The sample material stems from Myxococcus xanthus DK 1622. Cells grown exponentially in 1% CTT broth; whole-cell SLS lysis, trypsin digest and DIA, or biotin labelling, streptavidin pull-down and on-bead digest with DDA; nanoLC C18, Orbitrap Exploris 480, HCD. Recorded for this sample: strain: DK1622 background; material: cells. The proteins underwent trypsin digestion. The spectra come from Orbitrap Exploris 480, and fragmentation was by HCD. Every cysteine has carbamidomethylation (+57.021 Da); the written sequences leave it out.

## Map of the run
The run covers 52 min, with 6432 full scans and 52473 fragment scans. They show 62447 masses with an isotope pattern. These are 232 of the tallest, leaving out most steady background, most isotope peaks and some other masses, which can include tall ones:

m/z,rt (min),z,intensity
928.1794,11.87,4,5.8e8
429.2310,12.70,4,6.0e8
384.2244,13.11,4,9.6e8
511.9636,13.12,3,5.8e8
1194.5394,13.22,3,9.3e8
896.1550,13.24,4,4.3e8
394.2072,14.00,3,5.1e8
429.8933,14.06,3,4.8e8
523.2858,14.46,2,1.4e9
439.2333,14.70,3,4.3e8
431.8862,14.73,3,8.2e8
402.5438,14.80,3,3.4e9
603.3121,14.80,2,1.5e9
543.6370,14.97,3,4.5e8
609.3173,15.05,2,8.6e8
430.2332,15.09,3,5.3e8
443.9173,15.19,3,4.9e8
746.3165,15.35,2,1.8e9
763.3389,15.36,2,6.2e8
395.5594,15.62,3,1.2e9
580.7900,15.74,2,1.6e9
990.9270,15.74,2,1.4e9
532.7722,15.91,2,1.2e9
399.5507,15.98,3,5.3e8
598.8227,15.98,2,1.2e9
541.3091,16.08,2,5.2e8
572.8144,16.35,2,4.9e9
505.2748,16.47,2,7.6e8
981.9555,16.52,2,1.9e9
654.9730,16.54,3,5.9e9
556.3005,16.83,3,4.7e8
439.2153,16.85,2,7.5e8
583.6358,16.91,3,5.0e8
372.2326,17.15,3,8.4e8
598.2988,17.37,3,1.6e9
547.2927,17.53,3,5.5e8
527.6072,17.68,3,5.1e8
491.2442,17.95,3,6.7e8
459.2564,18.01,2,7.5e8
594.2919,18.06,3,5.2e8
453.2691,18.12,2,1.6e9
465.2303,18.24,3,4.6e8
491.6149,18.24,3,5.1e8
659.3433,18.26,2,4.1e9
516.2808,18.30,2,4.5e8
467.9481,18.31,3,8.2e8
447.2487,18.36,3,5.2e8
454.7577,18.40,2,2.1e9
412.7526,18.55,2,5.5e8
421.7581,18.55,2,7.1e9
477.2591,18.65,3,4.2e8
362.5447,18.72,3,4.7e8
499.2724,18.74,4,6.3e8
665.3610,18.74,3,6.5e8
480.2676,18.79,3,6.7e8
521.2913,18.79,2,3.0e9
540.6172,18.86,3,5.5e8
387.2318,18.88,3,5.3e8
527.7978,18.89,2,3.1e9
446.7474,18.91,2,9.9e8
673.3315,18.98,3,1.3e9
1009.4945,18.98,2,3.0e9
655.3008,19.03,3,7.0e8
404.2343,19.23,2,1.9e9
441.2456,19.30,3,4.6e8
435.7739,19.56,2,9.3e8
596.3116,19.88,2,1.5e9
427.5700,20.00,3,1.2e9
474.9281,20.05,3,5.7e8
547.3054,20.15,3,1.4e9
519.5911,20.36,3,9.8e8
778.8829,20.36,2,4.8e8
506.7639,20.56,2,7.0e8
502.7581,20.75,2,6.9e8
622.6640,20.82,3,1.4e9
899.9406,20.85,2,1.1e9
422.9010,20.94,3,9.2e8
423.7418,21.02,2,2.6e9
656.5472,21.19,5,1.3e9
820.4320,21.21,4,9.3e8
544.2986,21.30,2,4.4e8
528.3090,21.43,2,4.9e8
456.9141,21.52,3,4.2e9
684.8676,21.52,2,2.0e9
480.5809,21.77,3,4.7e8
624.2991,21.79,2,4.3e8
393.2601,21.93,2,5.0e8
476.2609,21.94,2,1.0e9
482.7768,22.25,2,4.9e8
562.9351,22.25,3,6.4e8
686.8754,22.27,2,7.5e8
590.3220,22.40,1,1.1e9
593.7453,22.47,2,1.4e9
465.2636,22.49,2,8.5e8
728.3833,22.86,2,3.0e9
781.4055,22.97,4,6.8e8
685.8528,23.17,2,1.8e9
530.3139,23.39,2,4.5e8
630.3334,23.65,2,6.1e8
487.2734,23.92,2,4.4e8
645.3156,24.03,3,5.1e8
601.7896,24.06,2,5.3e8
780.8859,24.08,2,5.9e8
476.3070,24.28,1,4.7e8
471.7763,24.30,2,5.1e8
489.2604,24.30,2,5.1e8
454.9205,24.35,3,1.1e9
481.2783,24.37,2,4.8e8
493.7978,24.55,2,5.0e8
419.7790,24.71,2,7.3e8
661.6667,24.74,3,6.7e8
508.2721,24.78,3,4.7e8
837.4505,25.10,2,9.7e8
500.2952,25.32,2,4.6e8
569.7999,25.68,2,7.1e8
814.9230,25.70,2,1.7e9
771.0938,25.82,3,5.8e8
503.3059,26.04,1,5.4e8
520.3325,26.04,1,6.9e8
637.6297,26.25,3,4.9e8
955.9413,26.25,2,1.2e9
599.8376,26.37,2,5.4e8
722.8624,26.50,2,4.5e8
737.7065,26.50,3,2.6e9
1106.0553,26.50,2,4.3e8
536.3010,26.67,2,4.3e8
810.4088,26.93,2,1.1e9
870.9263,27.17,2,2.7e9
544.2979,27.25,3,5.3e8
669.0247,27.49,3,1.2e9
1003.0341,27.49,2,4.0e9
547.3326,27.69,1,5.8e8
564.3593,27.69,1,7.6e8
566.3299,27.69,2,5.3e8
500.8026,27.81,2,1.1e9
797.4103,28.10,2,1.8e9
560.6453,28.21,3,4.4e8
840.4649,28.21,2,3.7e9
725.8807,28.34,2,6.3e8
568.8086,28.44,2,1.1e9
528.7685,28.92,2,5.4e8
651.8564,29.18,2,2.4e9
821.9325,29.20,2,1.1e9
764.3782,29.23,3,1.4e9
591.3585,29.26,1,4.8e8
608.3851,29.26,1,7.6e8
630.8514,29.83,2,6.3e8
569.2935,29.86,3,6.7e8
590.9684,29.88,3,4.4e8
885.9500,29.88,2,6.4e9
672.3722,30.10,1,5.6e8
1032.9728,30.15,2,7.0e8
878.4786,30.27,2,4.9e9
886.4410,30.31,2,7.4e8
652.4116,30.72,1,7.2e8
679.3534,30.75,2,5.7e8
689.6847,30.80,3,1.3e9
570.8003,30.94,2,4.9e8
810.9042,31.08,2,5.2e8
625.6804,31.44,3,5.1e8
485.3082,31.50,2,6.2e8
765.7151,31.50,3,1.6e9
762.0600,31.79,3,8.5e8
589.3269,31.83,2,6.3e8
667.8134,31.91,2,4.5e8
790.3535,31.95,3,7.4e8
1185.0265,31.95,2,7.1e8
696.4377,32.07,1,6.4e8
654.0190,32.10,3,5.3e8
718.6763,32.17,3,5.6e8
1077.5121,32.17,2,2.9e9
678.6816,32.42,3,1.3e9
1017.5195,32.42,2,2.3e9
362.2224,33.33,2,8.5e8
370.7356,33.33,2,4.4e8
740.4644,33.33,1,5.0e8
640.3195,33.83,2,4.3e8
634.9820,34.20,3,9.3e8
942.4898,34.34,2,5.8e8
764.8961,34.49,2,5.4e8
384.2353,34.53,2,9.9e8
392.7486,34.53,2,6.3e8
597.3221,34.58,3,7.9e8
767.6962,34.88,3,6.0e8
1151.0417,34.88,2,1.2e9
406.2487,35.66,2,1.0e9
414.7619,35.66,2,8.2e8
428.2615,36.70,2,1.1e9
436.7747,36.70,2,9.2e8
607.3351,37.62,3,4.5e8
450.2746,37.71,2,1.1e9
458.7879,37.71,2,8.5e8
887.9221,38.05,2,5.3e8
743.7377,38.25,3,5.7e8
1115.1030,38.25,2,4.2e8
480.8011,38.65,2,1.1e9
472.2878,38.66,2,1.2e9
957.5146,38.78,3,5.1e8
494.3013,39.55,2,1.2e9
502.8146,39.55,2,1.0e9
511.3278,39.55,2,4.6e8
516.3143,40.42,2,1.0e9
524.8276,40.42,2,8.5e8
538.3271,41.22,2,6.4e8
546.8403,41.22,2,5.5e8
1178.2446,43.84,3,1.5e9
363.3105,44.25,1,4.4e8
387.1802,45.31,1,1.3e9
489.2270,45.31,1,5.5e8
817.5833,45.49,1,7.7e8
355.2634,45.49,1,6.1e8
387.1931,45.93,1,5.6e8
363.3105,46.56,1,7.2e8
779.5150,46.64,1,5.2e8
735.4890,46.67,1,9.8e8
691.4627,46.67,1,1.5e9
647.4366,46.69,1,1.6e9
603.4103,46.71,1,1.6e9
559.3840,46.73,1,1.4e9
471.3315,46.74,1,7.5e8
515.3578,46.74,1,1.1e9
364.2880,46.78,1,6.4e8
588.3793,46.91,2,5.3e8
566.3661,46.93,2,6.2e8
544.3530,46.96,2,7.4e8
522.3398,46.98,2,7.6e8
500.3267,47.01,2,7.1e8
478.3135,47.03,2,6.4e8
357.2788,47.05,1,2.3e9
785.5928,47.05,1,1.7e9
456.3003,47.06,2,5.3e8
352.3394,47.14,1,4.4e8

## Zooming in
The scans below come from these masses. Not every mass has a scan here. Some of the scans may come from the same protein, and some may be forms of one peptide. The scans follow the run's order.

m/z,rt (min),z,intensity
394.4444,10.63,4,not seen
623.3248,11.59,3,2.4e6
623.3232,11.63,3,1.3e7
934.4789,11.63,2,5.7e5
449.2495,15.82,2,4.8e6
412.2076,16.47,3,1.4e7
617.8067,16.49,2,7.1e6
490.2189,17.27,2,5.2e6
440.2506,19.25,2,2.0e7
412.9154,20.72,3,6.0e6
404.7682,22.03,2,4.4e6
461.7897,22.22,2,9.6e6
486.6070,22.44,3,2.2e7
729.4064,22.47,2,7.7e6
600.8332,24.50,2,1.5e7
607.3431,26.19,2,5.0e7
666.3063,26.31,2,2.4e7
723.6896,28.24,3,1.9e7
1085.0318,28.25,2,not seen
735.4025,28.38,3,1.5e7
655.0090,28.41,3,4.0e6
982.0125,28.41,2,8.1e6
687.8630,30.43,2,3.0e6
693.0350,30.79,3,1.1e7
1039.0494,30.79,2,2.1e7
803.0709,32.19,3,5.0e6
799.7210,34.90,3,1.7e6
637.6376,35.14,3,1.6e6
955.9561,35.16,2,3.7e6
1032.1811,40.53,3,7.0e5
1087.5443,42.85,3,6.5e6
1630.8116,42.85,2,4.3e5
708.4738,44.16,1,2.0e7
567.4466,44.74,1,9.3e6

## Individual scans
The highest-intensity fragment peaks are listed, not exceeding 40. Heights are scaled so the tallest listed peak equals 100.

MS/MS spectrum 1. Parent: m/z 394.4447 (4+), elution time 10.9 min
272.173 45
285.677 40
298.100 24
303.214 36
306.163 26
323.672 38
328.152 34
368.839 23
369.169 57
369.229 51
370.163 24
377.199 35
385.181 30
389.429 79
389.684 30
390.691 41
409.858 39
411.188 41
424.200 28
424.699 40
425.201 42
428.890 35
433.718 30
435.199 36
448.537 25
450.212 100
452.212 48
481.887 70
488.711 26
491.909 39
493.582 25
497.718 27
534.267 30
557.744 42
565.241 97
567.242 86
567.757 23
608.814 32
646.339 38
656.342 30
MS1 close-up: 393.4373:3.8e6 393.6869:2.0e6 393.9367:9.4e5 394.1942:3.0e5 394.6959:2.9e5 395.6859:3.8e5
Proposed sequence: TGMHSGIHPSEAPPR as its M+1 isotope
Chance of being right: 75%
Other possibilities: -
Source protein: Serine/threonine protein kinase (MXAN_2586, Q1D968), if the peptide is right
Assigned peaks:
mz,ion
272.173,y2
369.229,y3
656.342,y6
377.199,y7(2+)
428.890,y12(3+)
411.188,b8(2+)
567.757,b11(2+)

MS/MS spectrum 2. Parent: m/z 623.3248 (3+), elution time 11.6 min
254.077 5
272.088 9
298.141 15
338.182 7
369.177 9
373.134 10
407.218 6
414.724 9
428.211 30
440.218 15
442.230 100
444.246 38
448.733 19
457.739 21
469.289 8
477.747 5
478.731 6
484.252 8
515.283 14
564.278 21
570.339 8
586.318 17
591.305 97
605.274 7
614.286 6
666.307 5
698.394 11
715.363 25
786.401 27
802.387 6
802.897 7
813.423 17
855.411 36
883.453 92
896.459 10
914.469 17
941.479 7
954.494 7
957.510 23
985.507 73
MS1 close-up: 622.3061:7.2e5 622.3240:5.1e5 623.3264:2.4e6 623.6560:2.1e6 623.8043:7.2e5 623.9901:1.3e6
Proposed sequence: LRAQTQDTAPAEAAPEAK
Chance of being right: 99%
Other possibilities: -
Source protein: Probable cytosol aminopeptidase (pepA, Q1D2K4)
Assigned peaks:
mz,ion
444.246,y4
515.283,y5
586.318,y6
715.363,y7
786.401,y8
883.453,y9
442.230,y9(2+)
954.494,y10
477.747,y10(2+)
469.289,b4
570.339,b5
698.394,b6
813.423,b7
407.218,b7(2+)
914.469,b8
457.739,b8(2+)
985.507,b9
896.459,b8-H2O
448.733,b8-H2O(2+)
484.252,b9-H2O(2+)
957.510,a9
298.141,internal PAE
369.177,internal APAE
440.218,internal PAEAA

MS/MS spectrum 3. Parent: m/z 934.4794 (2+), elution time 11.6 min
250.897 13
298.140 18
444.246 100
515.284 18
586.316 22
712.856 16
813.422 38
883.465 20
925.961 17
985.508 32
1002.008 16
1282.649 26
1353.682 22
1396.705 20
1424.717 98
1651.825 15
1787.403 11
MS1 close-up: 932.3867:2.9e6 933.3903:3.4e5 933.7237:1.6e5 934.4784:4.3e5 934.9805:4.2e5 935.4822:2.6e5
The same neutral mass as scan 2, in a different charge state and at about the same time. The peaks in common include that scan's b7, b9, y4, y5, y6 and y9.
Proposed sequence: LRAQTQDTAPAEAAPEAK
Chance of being right: 90%
Other possibilities: -
Source protein: Probable cytosol aminopeptidase (pepA, Q1D2K4)
Assigned peaks:
mz,ion
444.246,y4
515.284,y5
586.316,y6
883.465,y9
813.422,b7
985.508,b9
1282.649,b12
1353.682,b13
1424.717,b14
712.856,b14(2+)
925.961,prec-NH3(2+)
298.140,internal PAE

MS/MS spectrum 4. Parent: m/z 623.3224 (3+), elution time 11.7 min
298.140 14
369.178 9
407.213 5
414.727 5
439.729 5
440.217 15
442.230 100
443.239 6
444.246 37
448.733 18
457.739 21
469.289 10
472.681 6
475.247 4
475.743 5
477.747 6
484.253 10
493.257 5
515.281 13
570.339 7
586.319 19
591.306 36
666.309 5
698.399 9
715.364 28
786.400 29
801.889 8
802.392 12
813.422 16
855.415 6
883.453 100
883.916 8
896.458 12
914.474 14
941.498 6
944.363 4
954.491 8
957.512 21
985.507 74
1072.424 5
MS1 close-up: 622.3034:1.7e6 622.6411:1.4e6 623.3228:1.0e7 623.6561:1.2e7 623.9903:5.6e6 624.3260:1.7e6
Same neutral mass as scan 3, in a different charge state and at about the same time. The peaks in common include scan 3's b7, b9, y4, y5, y6 and y9.
Proposed sequence: LRAQTQDTAPAEAAPEAK
Chance of being right: 99%
Other possibilities: -
Source protein: Probable cytosol aminopeptidase (pepA, Q1D2K4)
Assigned peaks:
mz,ion
444.246,y4
515.281,y5
586.319,y6
715.364,y7
786.400,y8
883.453,y9
442.230,y9(2+)
954.491,y10
477.747,y10(2+)
469.289,b4
570.339,b5
698.399,b6
813.422,b7
407.213,b7(2+)
914.474,b8
457.739,b8(2+)
985.507,b9
493.257,b9(2+)
896.458,b8-H2O
448.733,b8-H2O(2+)
484.253,b9-H2O(2+)
957.512,a9
298.140,internal PAE
369.178,internal APAE
440.217,internal PAEAA

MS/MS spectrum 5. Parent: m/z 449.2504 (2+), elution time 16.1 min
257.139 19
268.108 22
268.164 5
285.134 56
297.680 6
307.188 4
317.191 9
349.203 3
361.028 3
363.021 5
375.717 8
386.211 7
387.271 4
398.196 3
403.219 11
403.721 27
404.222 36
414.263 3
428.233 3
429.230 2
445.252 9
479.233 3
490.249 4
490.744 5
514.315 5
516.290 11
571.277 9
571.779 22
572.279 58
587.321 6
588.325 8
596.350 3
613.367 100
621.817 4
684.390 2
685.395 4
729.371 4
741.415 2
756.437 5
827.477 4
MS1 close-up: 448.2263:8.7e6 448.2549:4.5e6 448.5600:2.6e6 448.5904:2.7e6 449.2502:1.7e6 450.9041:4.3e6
Proposed sequence: FHPEVLR
Chance of being right: 70%
Other possibilities: -
Source protein: Probable cytosol aminopeptidase (pepA, Q1D2K4), if the peptide is right
Assigned peaks:
mz,ion
387.271,y3
613.367,y5
307.188,y5(2+)
375.717,y6(2+)
285.134,b2
257.139,a2
Probably mixed in: LKLEEAAAAQAAR, 3+, precursor 447.92. Ions: y3 317.191, y4 445.252, y5 516.290, b6 684.390

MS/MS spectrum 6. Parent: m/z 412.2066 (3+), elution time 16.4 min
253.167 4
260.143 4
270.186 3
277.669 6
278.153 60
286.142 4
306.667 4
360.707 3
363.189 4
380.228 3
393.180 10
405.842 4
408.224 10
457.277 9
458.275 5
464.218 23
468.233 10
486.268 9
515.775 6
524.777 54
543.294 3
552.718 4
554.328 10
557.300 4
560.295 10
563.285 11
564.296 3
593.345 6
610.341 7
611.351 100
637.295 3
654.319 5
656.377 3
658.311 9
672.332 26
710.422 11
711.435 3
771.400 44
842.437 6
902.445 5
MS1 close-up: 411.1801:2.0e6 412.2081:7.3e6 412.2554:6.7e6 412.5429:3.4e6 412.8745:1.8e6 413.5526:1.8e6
Proposed sequence: DALRSEVADMK
Chance of being right: 99%
Other possibilities: -
Source protein: Probable cytosol aminopeptidase (pepA, Q1D2K4)
Assigned peaks:
mz,ion
278.153,y2
393.180,y3
464.218,y4
563.285,y5
468.233,y8(2+)
524.777,y9(2+)
560.295,y10(2+)
543.294,b5
672.332,b6
771.400,b7
842.437,b8
260.143,y2-H2O
515.775,y9-H2O(2+)
654.319,b6-H2O
286.142,internal VAD
486.268,internal LRSE

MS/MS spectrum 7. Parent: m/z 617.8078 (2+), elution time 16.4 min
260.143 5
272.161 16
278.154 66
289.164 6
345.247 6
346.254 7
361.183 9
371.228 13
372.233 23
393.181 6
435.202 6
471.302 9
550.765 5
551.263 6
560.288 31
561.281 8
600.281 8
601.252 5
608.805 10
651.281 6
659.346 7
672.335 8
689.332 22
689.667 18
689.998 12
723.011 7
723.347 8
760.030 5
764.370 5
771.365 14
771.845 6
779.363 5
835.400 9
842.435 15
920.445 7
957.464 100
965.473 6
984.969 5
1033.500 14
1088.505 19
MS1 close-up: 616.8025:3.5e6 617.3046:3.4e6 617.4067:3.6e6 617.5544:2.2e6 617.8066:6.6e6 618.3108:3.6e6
Same neutral mass as scan 6, in a different charge state and at about the same time. The peaks in common include scan 6's b6, b8, y2, y3 and y10(2+).
Proposed sequence: DALRSEVADMK
Chance of being right: 99%
Other possibilities: -
Source protein: Probable cytosol aminopeptidase (pepA, Q1D2K4)
Assigned peaks:
mz,ion
278.154,y2
393.181,y3
779.363,y7
560.288,y10(2+)
672.335,b6
842.435,b8
957.464,b9
1088.505,b10
260.143,y2-H2O
272.161,a3
608.805,prec-H2O(2+)

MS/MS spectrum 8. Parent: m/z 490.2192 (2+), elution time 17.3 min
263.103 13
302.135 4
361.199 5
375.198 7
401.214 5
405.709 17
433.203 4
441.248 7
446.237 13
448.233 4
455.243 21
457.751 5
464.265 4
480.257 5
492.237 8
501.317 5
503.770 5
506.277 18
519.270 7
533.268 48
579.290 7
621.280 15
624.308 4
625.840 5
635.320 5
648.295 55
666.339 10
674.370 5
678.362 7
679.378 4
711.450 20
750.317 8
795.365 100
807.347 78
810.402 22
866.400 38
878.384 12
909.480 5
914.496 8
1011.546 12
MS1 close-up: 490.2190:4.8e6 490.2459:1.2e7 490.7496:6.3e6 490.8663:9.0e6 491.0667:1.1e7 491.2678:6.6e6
Proposed sequence: TAGEEMWR
Chance of being right: 99%
Other possibilities: -
Source protein: Probable cytosol aminopeptidase (pepA, Q1D2K4)
Assigned peaks:
mz,ion
361.199,y2
492.237,y3
621.280,y4
750.317,y5
807.347,y6
878.384,y7
302.135,y4-H2O(2+)
Probably mixed in: LAFDSAEAR, 2+, precursor 490.25. Ions: y3 375.198, y4 446.237, y5 533.268, y6 648.295, y7 795.365, y8 866.400

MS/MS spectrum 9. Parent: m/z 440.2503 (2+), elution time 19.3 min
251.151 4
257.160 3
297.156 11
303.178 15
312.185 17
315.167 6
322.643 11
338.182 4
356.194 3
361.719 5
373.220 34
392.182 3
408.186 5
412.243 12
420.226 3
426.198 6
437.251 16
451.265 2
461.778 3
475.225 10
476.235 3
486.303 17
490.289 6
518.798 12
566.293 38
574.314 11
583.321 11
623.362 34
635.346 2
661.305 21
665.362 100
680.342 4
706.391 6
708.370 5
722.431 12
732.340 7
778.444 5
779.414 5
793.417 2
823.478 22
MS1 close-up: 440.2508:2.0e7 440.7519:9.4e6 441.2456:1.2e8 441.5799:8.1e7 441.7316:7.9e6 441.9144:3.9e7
Proposed sequence: TLVEYVR
Chance of being right: 95%
Other possibilities: -
Source protein: Probable cytosol aminopeptidase (pepA, Q1D2K4)
Assigned peaks:
mz,ion
437.251,y3
566.293,y4
665.362,y5
778.444,y6
257.160,y2-NH3
420.226,y3-NH3
392.182,internal VEY

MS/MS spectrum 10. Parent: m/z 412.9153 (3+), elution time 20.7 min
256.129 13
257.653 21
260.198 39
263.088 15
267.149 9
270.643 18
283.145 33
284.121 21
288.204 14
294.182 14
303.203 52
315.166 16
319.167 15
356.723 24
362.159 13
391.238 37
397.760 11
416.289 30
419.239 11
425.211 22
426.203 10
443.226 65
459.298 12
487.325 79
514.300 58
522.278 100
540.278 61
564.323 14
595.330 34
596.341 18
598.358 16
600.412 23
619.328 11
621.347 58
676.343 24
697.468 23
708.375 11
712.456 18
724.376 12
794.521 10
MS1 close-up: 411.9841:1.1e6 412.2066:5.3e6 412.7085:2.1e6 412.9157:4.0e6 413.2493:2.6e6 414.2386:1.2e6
Proposed sequence: DAKQPPLALVGK
Chance of being right: 99%
Other possibilities: -
Source protein: Probable cytosol aminopeptidase (pepA, Q1D2K4)
Assigned peaks:
mz,ion
303.203,y3
416.289,y4
487.325,y5
600.412,y6
697.468,y7
794.521,y8
397.760,y8(2+)
315.166,b3
443.226,b4
540.278,b5
270.643,b5(2+)
319.167,b6(2+)
425.211,b4-H2O
426.203,b4-NH3
619.328,b6-H2O

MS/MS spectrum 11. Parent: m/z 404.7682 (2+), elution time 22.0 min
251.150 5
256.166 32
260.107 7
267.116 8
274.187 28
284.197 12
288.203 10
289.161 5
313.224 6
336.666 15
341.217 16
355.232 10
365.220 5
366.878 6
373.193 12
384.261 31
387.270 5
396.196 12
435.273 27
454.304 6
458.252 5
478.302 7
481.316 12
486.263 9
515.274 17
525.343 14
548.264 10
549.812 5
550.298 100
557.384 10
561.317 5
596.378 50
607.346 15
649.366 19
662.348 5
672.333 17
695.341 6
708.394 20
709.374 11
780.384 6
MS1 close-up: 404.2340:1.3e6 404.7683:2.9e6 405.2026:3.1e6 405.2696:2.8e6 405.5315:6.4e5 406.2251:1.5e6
Proposed sequence: VIAALKPP
Chance of being right: 95%
Other possibilities: -
Source protein: Probable cytosol aminopeptidase (pepA, Q1D2K4)
Assigned peaks:
mz,ion
341.217,y3
454.304,y4
525.343,y5
596.378,y6
284.197,b3
355.232,b4

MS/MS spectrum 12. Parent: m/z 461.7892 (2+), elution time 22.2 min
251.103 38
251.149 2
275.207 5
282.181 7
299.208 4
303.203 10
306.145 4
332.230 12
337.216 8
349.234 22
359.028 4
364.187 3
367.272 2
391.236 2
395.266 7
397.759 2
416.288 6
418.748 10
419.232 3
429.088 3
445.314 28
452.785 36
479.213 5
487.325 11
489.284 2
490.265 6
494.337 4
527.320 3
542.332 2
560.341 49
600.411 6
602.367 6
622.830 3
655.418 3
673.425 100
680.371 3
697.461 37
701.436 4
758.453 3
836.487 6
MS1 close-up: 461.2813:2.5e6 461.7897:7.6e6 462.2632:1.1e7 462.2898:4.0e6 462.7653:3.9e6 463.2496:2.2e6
Against scan 10, this peptide measures about 314.16 Da lighter. The peaks in common include that scan's y3, y4, y5, y6, y7 and y8(2+).
Proposed sequence: QPPLALVGK
Chance of being right: 99%
Other possibilities: -
Source protein: Probable cytosol aminopeptidase (pepA, Q1D2K4)
Assigned peaks:
mz,ion
303.203,y3
416.288,y4
487.325,y5
600.411,y6
697.461,y7
349.234,y7(2+)
397.759,y8(2+)
306.145,b3-NH3
419.232,b4-NH3
489.284,b5-H2O
490.265,b5-NH3
602.367,b6-H2O
701.436,b7-H2O
758.453,b8-H2O
452.785,prec-H2O(2+)
282.181,internal PLA
395.266,internal PLAL
494.337,internal PLALV

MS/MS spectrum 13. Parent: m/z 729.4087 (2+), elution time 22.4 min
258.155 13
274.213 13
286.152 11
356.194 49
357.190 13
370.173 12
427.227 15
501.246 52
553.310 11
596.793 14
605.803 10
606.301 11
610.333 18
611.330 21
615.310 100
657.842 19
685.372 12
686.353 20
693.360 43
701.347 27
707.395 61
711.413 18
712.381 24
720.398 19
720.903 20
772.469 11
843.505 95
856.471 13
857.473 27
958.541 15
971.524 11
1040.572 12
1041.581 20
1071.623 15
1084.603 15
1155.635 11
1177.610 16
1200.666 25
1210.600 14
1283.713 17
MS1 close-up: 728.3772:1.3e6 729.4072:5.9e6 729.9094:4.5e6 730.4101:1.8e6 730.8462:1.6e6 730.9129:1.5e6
Proposed sequence: TRELDAALTLAQR
Chance of being right: 99%
Other possibilities: -
Source protein: Probable cytosol aminopeptidase (pepA, Q1D2K4)
Assigned peaks:
mz,ion
772.469,y7
843.505,y8
958.541,y9
1071.623,y10
1200.666,y11
258.155,b2
615.310,b5
686.353,b6
971.524,b9
1084.603,b10
1155.635,b11
1283.713,b12
286.152,y2-NH3
357.190,y3-NH3
370.173,b3-NH3
427.227,b8-NH3(2+)
720.398,prec-H2O(2+)
720.903,prec-NH3(2+)

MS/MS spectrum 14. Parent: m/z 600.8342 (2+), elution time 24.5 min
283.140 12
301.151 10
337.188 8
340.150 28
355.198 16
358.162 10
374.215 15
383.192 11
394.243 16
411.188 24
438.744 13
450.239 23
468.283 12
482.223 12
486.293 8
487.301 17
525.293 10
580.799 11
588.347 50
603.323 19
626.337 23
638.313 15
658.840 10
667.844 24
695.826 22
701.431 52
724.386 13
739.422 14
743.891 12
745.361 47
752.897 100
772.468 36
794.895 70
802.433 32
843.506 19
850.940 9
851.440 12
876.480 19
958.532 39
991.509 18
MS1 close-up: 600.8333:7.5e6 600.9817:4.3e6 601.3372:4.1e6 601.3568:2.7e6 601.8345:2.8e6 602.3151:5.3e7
Against scan 13, the neutral mass is about 257.15 Da lighter. The peaks in common include that scan's y7, y8 and y9. Moved by the same mass: that scan's b5 to 358.162 (b3 here).
Proposed sequence: ELDAALTLAQR
Chance of being right: 99%
Other possibilities: -
Source protein: Probable cytosol aminopeptidase (pepA, Q1D2K4)
Assigned peaks:
mz,ion
374.215,y3
487.301,y4
588.347,y5
701.431,y6
772.468,y7
843.506,y8
958.532,y9
358.162,b3
340.150,b3-H2O
411.188,b4-H2O
482.223,b5-H2O

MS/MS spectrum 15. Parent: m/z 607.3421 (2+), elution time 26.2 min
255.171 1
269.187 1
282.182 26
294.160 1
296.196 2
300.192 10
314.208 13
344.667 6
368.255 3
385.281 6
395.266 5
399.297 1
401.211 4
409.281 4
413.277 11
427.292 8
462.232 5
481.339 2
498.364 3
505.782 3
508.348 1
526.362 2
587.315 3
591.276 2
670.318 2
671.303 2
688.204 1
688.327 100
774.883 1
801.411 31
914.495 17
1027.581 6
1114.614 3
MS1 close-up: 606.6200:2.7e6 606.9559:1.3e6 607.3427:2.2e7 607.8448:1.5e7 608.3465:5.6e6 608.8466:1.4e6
Proposed sequence: VSLLLPEGTER
Chance of being right: 99%
Other possibilities: -
Source protein: Probable cytosol aminopeptidase (pepA, Q1D2K4)
Assigned peaks:
mz,ion
462.232,y4
591.276,y5
688.327,y6
344.667,y6(2+)
801.411,y7
401.211,y7(2+)
914.495,y8
1027.581,y9
1114.614,y10
300.192,b3
413.277,b4
526.362,b5
670.318,y6-H2O
671.303,y6-NH3
505.782,y9-NH3(2+)
282.182,b3-H2O
395.266,b4-H2O
508.348,b5-H2O
385.281,a4
498.364,a5
296.196,internal SLL-H2O
314.208,internal SLL
427.292,internal SLLL

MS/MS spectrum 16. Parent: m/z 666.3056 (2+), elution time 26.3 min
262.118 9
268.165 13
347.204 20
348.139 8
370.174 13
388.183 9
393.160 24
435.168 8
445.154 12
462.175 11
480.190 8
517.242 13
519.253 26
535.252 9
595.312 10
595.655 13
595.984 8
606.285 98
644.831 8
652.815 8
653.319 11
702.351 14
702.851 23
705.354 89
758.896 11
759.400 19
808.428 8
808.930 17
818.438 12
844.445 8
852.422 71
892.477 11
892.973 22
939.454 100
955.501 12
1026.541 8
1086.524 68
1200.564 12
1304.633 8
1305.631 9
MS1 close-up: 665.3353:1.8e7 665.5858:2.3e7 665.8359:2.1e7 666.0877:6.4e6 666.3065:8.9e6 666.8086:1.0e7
Proposed sequence: MNFSFVSGDATR
Chance of being right: 99%
Other possibilities: -
Source protein: Probable cytosol aminopeptidase (pepA, Q1D2K4)
Assigned peaks:
mz,ion
347.204,y3
519.253,y5
606.285,y6
705.354,y7
852.422,y8
939.454,y9
1086.524,y10
1200.564,y11
393.160,b3
480.190,b4
535.252,y10-NH3(2+)
262.118,internal NF
Probably mixed in: VENYGPSGAPAVLVDYAHTDDALKR, 4+, precursor 665.33. Ions: y7 818.438, y8 955.501, y9 1026.541, y11 1304.633

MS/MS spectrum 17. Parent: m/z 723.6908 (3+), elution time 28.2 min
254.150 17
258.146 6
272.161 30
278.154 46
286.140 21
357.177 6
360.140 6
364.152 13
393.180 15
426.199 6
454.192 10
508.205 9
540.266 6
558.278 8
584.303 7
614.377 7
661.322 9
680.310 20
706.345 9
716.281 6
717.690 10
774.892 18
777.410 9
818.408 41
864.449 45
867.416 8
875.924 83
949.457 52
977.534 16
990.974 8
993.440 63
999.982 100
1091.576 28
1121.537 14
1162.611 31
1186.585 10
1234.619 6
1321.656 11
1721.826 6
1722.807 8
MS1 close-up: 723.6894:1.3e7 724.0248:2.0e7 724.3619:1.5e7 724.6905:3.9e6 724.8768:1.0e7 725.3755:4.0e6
Proposed sequence: AVTFDSGGLSLKPTDGMVDMK
Chance of being right: 99%
Other possibilities: -
Source protein: Probable cytosol aminopeptidase (pepA, Q1D2K4)
Assigned peaks:
mz,ion
278.154,y2
393.180,y3
680.310,y6
993.440,y9
1121.537,y10
1234.619,y11
1321.656,y12
774.892,y15(2+)
818.408,y16(2+)
875.924,y17(2+)
949.457,y18(2+)
999.982,y19(2+)
272.161,b3
867.416,y17-NH3(2+)
990.974,y19-H2O(2+)
254.150,b3-H2O
717.690,prec-H2O(3+)
258.146,internal GLS
364.152,internal TFD
Probably mixed in: DGIANLSDAYALPK, 2+, precursor 724.38. Ions: b3 286.140, b4 357.177, b6 584.303, y7 777.410, y8 864.449, y9 977.534, y10 1091.576, y11 1162.611

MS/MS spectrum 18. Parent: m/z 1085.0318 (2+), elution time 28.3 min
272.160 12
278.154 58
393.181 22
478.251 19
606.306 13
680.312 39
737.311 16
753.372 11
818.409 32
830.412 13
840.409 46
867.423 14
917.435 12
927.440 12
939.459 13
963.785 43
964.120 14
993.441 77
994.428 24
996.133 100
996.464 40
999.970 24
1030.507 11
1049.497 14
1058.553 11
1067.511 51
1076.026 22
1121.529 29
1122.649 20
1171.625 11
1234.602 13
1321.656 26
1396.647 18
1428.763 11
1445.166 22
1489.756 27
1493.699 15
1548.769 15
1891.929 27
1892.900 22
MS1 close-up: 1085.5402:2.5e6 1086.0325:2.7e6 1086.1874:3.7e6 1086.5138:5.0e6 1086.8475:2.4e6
Same neutral mass as scan 17, at another charge and at about the same time. Shared peaks include that scan's y3, y6, y9, y10, y11, y12, y16(2+) and y19(2+).
Proposed sequence: AVTFDSGGLSLKPTDGMVDMK
Chance of being right: 99%
Other possibilities: -
Source protein: Probable cytosol aminopeptidase (pepA, Q1D2K4)
Assigned peaks:
mz,ion
278.154,y2
393.181,y3
680.312,y6
993.441,y9
1121.529,y10
1234.602,y11
1321.656,y12
1548.769,y15
818.409,y16(2+)
999.970,y19(2+)
1049.497,y20(2+)
272.160,b3
1489.756,b15
1891.929,b19
867.423,y17-NH3(2+)
830.412,b9-H2O
917.435,b10-H2O
1030.507,b11-H2O
1076.026,prec-H2O(2+)

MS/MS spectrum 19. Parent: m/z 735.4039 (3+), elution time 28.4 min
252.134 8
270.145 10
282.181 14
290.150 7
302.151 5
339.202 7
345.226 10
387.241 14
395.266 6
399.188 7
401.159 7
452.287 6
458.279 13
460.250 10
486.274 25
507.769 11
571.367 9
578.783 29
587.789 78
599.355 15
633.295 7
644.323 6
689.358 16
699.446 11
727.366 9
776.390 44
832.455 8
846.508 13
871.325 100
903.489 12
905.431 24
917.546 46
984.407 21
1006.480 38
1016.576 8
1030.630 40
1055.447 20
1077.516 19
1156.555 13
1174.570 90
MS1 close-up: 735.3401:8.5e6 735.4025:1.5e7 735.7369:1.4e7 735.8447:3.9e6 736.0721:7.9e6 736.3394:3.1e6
Proposed sequence: LKVTSVAFALPATESTQDAVR
Chance of being right: 99%
Other possibilities: -
Source protein: Probable cytosol aminopeptidase (pepA, Q1D2K4)
Assigned peaks:
mz,ion
345.226,y3
460.250,y4
689.358,y6
776.390,y7
905.431,y8
1006.480,y9
1077.516,y10
1174.570,y11
587.789,y11(2+)
699.446,b7
846.508,b8
917.546,b9
1030.630,b10
1156.555,y11-H2O
578.783,y11-H2O(2+)
252.134,internal PAT-H2O
270.145,internal PAT
282.181,internal ALP
290.150,internal AFA
399.188,internal PATE

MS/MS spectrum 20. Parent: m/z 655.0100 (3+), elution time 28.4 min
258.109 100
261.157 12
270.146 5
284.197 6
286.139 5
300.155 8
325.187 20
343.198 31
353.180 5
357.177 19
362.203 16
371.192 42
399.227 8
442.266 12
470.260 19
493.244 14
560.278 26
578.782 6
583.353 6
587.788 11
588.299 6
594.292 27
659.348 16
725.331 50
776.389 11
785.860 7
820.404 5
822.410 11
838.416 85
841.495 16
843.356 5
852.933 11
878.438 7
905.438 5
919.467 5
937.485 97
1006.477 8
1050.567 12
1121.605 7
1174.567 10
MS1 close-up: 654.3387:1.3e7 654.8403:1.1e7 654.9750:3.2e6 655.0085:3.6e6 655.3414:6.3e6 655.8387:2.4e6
Relative to scan 19, the neutral mass is about 241.18 Da lighter. The peaks in common include that scan's y7, y8, y9, y11 and y11(2+).
Proposed sequence: VTSVAFALPATESTQDAVR
Chance of being right: 90%
Other possibilities: -
Source protein: Probable cytosol aminopeptidase (pepA, Q1D2K4)
Assigned peaks:
mz,ion
776.389,y7
905.438,y8
1006.477,y9
1174.567,y11
587.788,y11(2+)
588.299,y17(3+)
578.782,y11-H2O(2+)
270.146,b3-H2O
Probably mixed in: ADAIVLMTMTNK, 2+, precursor 654.34. Ions: b3 258.109, y2 261.157, y3 362.203, b4 371.192, b5 470.260, y4 493.244, y5 594.292, y6 725.331, y7 838.416, y8 937.485, y9 1050.567, y10 1121.605

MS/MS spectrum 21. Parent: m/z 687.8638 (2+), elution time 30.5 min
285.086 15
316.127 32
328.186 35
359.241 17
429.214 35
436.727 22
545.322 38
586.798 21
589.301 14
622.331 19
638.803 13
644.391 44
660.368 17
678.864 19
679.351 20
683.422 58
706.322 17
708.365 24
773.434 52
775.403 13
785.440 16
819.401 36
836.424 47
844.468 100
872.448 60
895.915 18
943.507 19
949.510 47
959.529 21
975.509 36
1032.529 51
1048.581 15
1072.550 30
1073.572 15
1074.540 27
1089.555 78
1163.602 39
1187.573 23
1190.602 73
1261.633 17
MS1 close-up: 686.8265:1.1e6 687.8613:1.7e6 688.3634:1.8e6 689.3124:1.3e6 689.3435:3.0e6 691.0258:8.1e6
Proposed sequence: LATGGMAEVWLAR
Chance of being right: 99%
Other possibilities: -
Source protein: Serine/threonine protein kinase (MXAN_2586, Q1D968)
Assigned peaks:
mz,ion
359.241,y3
545.322,y4
644.391,y5
773.434,y6
844.468,y7
975.509,y8
1032.529,y9
1089.555,y10
1190.602,y11
1261.633,y12
586.798,y11-H2O(2+)
678.864,prec-H2O(2+)
679.351,prec-NH3(2+)
Probably mixed in: LHYYEIPASLPDATELAR, 3+, precursor 687.02. Ions: y6 660.368, b5 706.322, b6 819.401, y8 872.448

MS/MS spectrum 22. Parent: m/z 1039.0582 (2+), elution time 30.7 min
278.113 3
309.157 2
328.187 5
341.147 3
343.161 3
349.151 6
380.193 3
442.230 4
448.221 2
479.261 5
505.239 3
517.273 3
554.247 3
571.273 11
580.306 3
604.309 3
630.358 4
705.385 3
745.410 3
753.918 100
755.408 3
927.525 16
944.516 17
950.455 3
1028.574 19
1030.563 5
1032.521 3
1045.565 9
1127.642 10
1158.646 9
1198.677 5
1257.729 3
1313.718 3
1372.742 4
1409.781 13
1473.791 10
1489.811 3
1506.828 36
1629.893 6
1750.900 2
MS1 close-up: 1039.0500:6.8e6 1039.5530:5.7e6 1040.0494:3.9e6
Proposed sequence: DLVNEPPNAVTPTVLAEAAR
Chance of being right: 90%
Other possibilities: -
Source protein: Probable cytosol aminopeptidase (pepA, Q1D2K4)
Assigned peaks:
mz,ion
517.273,y5
630.358,y6
927.525,y9
1028.574,y10
1127.642,y11
1198.677,y12
1409.781,y14
705.385,y14(2+)
1506.828,y15
753.918,y15(2+)
328.187,b3
442.230,b4
571.273,b5
950.455,b9
1489.811,y15-NH3
745.410,y15-NH3(2+)
554.247,b5-NH3
309.157,internal PPN
341.147,internal NEP
343.161,internal VNE
380.193,internal PPNA
479.261,internal PPNAV
580.306,internal PPNAVT

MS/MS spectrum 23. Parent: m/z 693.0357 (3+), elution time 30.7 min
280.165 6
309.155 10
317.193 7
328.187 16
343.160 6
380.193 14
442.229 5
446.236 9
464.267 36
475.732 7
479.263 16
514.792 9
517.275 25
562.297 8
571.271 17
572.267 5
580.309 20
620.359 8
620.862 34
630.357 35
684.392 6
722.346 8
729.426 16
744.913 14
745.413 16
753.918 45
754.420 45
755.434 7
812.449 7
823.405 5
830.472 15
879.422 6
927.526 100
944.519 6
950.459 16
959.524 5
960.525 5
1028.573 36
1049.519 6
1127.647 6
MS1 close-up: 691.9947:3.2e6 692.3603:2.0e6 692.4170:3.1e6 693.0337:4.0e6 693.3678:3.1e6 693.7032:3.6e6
Same neutral mass as scan 22, in a different charge state and at about the same time. Shared peaks include scan 22's b5, b9, y5, y6, y9, y10, y11 and y15(2+).
Proposed sequence: DLVNEPPNAVTPTVLAEAAR
Chance of being right: 99%
Other possibilities: -
Source protein: Probable cytosol aminopeptidase (pepA, Q1D2K4)
Assigned peaks:
mz,ion
317.193,y3
446.236,y4
517.275,y5
630.357,y6
729.426,y7
830.472,y8
927.526,y9
464.267,y9(2+)
1028.573,y10
514.792,y10(2+)
1127.647,y11
753.918,y15(2+)
328.187,b3
442.229,b4
571.271,b5
879.422,b8
950.459,b9
1049.519,b10
744.913,y15-H2O(2+)
309.155,internal PPN
343.160,internal VNE
380.193,internal PPNA
479.263,internal PPNAV
580.309,internal PPNAVT
745.413,y15-H2O(2+)+i
754.420,y15(2+)+i

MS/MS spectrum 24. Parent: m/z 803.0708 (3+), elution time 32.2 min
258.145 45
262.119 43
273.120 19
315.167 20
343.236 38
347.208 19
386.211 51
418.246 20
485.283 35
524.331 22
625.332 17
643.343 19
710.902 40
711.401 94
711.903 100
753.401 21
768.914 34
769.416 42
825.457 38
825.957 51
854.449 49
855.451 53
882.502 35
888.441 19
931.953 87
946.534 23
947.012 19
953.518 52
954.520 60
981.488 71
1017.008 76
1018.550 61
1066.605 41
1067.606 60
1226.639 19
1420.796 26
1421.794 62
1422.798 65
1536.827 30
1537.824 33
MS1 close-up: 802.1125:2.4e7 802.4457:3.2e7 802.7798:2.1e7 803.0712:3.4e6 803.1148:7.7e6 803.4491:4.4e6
Proposed sequence: unassigned
Part of the spectrum fits: ISGLGSGAIIDPSGIIVTNDHVIR, 3+, precursor 802.11. Ions: b3 258.145, y4 524.331, b8 643.343, y6 753.401, y7 854.449, y8 953.518, y9 1066.605, y13 1420.796

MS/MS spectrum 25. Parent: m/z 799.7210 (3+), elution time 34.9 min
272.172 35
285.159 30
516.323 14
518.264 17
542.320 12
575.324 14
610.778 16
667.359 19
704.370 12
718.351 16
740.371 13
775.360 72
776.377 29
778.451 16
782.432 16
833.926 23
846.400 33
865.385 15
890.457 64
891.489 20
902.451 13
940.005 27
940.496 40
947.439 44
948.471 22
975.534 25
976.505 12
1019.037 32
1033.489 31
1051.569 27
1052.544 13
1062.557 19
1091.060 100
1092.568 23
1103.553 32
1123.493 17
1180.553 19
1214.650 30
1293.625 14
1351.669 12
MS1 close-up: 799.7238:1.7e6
Proposed sequence: DIEKLDMGMFLGVTAGSTEEPR as its M+1 isotope
Chance of being right: 90%
Other possibilities: -
Source protein: Probable cytosol aminopeptidase (pepA, Q1D2K4)
Assigned peaks:
mz,ion
272.172,y2
718.351,y6
775.360,y7
846.400,y8
947.439,y9
1103.553,y11
776.377,y15(2+)
1033.489,b9
1180.553,b10
1293.625,b11

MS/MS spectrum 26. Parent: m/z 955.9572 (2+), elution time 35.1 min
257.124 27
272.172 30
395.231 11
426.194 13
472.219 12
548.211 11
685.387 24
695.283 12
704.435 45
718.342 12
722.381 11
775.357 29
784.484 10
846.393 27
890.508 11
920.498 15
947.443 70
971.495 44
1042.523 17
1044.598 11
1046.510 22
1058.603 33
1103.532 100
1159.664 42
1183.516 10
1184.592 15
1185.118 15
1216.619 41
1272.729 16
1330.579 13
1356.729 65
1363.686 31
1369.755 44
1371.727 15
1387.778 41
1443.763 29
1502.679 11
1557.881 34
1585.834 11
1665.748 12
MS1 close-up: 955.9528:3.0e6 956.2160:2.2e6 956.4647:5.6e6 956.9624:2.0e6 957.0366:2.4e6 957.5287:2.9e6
Proposed sequence: LDMGMFLGVTAGSTEEPR
Chance of being right: 99%
Other possibilities: -
Source protein: Probable cytosol aminopeptidase (pepA, Q1D2K4)
Assigned peaks:
mz,ion
272.172,y2
718.342,y6
775.357,y7
846.393,y8
947.443,y9
1046.510,y10
1103.532,y11
1216.619,y12
1363.686,y13
695.283,b6
1665.748,y16-NH3

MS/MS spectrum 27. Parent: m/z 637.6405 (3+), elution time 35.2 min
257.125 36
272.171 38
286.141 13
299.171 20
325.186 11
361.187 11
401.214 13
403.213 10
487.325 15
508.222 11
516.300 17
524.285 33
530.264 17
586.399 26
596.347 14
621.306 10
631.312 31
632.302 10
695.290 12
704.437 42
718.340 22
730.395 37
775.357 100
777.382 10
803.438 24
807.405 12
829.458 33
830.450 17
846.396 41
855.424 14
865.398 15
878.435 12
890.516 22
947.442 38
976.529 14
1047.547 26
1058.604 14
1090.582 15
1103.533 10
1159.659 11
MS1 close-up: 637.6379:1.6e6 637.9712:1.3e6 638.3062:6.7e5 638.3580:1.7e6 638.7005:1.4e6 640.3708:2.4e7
The same neutral mass as scan 26, at another charge and at about the same time. Recurring here: scan 26's b6, y2, y6, y7, y8, y9 and y11.
Proposed sequence: LDMGMFLGVTAGSTEEPR
Chance of being right: 99%
Other possibilities: -
Source protein: Probable cytosol aminopeptidase (pepA, Q1D2K4)
Assigned peaks:
mz,ion
272.171,y2
401.214,y3
530.264,y4
631.312,y5
718.340,y6
775.357,y7
846.396,y8
947.442,y9
1103.533,y11
695.290,b6
865.398,b8
Probably mixed in: ALNFVVDLPMR, 2+, precursor 637.85. Ions: b3 299.171, y3 403.213, y4 516.300, y6 730.395, y7 829.458, y8 976.529

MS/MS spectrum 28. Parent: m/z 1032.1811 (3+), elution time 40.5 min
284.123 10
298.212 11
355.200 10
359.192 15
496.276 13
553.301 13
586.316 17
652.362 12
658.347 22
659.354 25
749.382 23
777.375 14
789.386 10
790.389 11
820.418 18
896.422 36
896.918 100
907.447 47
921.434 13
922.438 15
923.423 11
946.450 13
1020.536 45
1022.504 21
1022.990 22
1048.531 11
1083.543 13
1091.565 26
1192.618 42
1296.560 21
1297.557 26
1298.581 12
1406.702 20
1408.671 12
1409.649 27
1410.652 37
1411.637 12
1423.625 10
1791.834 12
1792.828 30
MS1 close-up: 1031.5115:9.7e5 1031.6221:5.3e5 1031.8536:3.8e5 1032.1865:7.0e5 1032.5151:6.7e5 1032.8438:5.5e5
Proposed sequence: no reliable match

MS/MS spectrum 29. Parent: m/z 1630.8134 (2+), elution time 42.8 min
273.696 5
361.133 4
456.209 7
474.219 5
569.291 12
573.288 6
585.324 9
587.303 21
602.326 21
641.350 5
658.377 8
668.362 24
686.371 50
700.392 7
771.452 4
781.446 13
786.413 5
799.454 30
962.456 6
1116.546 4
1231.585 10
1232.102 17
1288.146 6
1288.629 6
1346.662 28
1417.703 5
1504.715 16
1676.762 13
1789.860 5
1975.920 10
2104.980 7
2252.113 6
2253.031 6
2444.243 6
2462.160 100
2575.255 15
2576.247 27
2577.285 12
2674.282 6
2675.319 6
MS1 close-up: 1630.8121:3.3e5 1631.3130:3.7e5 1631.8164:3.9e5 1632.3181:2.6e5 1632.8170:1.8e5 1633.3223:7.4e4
Proposed sequence: TSGDLLVIPLFEGELGDSAPSSLSSADGALEGR
Chance of being right: 90%
Other possibilities: -
Source protein: Probable cytosol aminopeptidase (pepA, Q1D2K4)
Assigned peaks:
mz,ion
602.326,y6
962.456,y10
1346.662,y14
1417.703,y15
1504.715,y16
1676.762,y18
1789.860,y19
1975.920,y21
2104.980,y22
2462.160,y25
1231.585,y25(2+)
2575.255,y26
1288.146,y26(2+)
2674.282,y27
361.133,b4
474.219,b5
587.303,b6
686.371,b7
799.454,b8
456.209,b5-H2O
569.291,b6-H2O
668.362,b7-H2O
781.446,b8-H2O
658.377,a7
2576.247,y26+i

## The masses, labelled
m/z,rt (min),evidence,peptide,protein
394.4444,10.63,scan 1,TGMHSGIHPSEAPPR as its M+1 isotope (uncertain),"Serine/threonine protein kinase (Q1D968), if the peptide is right"
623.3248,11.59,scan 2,LRAQTQDTAPAEAAPEAK,pepA
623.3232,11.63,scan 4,LRAQTQDTAPAEAAPEAK,pepA
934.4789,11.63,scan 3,LRAQTQDTAPAEAAPEAK,pepA
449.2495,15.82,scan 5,FHPEVLR (uncertain),"pepA, if the peptide is right"
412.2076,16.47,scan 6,DALRSEVADMK,pepA
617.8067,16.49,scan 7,DALRSEVADMK,pepA
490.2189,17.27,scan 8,TAGEEMWR,pepA
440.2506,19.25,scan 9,TLVEYVR,pepA
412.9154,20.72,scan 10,DAKQPPLALVGK,pepA
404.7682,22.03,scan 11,VIAALKPP,pepA
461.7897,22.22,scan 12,QPPLALVGK,pepA
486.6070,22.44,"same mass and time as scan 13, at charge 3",TRELDAALTLAQR,pepA
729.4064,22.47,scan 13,TRELDAALTLAQR,pepA
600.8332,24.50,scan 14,ELDAALTLAQR,pepA
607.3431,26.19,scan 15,VSLLLPEGTER,pepA
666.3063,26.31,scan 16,MNFSFVSGDATR,pepA
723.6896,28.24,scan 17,AVTFDSGGLSLKPTDGMVDMK,pepA
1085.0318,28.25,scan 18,AVTFDSGGLSLKPTDGMVDMK,pepA
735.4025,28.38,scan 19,LKVTSVAFALPATESTQDAVR,pepA
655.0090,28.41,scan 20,VTSVAFALPATESTQDAVR,pepA
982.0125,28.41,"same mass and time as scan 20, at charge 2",VTSVAFALPATESTQDAVR,pepA
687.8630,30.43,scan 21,LATGGMAEVWLAR,Serine/threonine protein kinase (Q1D968)
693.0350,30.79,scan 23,DLVNEPPNAVTPTVLAEAAR,pepA
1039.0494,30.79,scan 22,DLVNEPPNAVTPTVLAEAAR,pepA
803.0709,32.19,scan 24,unknown,-
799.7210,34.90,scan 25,DIEKLDMGMFLGVTAGSTEEPR as its M+1 isotope,pepA
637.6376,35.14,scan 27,LDMGMFLGVTAGSTEEPR,pepA
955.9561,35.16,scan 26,LDMGMFLGVTAGSTEEPR,pepA
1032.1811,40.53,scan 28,unknown,-
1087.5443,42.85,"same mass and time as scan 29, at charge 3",TSGDLLVIPLFEGELGDSAPSSLSSADGALEGR,pepA
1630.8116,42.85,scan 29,TSGDLLVIPLFEGELGDSAPSSLSSADGALEGR,pepA
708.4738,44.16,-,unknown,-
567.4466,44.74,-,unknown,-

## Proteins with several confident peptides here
- Scans 2, 3, 4, 6, 7, 8, 9, 10, 11, 12, 13, 14, 15, 16, 17, 18, 19, 20, 22, 23, 25, 26, 27 and 29: 18 peptides of Probable cytosol aminopeptidase (pepA, Q1D2K4). These scans cover residues 1-45, 106-126, 159-182, 192-211, 228-249, 262-294, 309-316, 415-422, 431-441 and 495-519 of its 531 residues. Scan 5 may belong here too.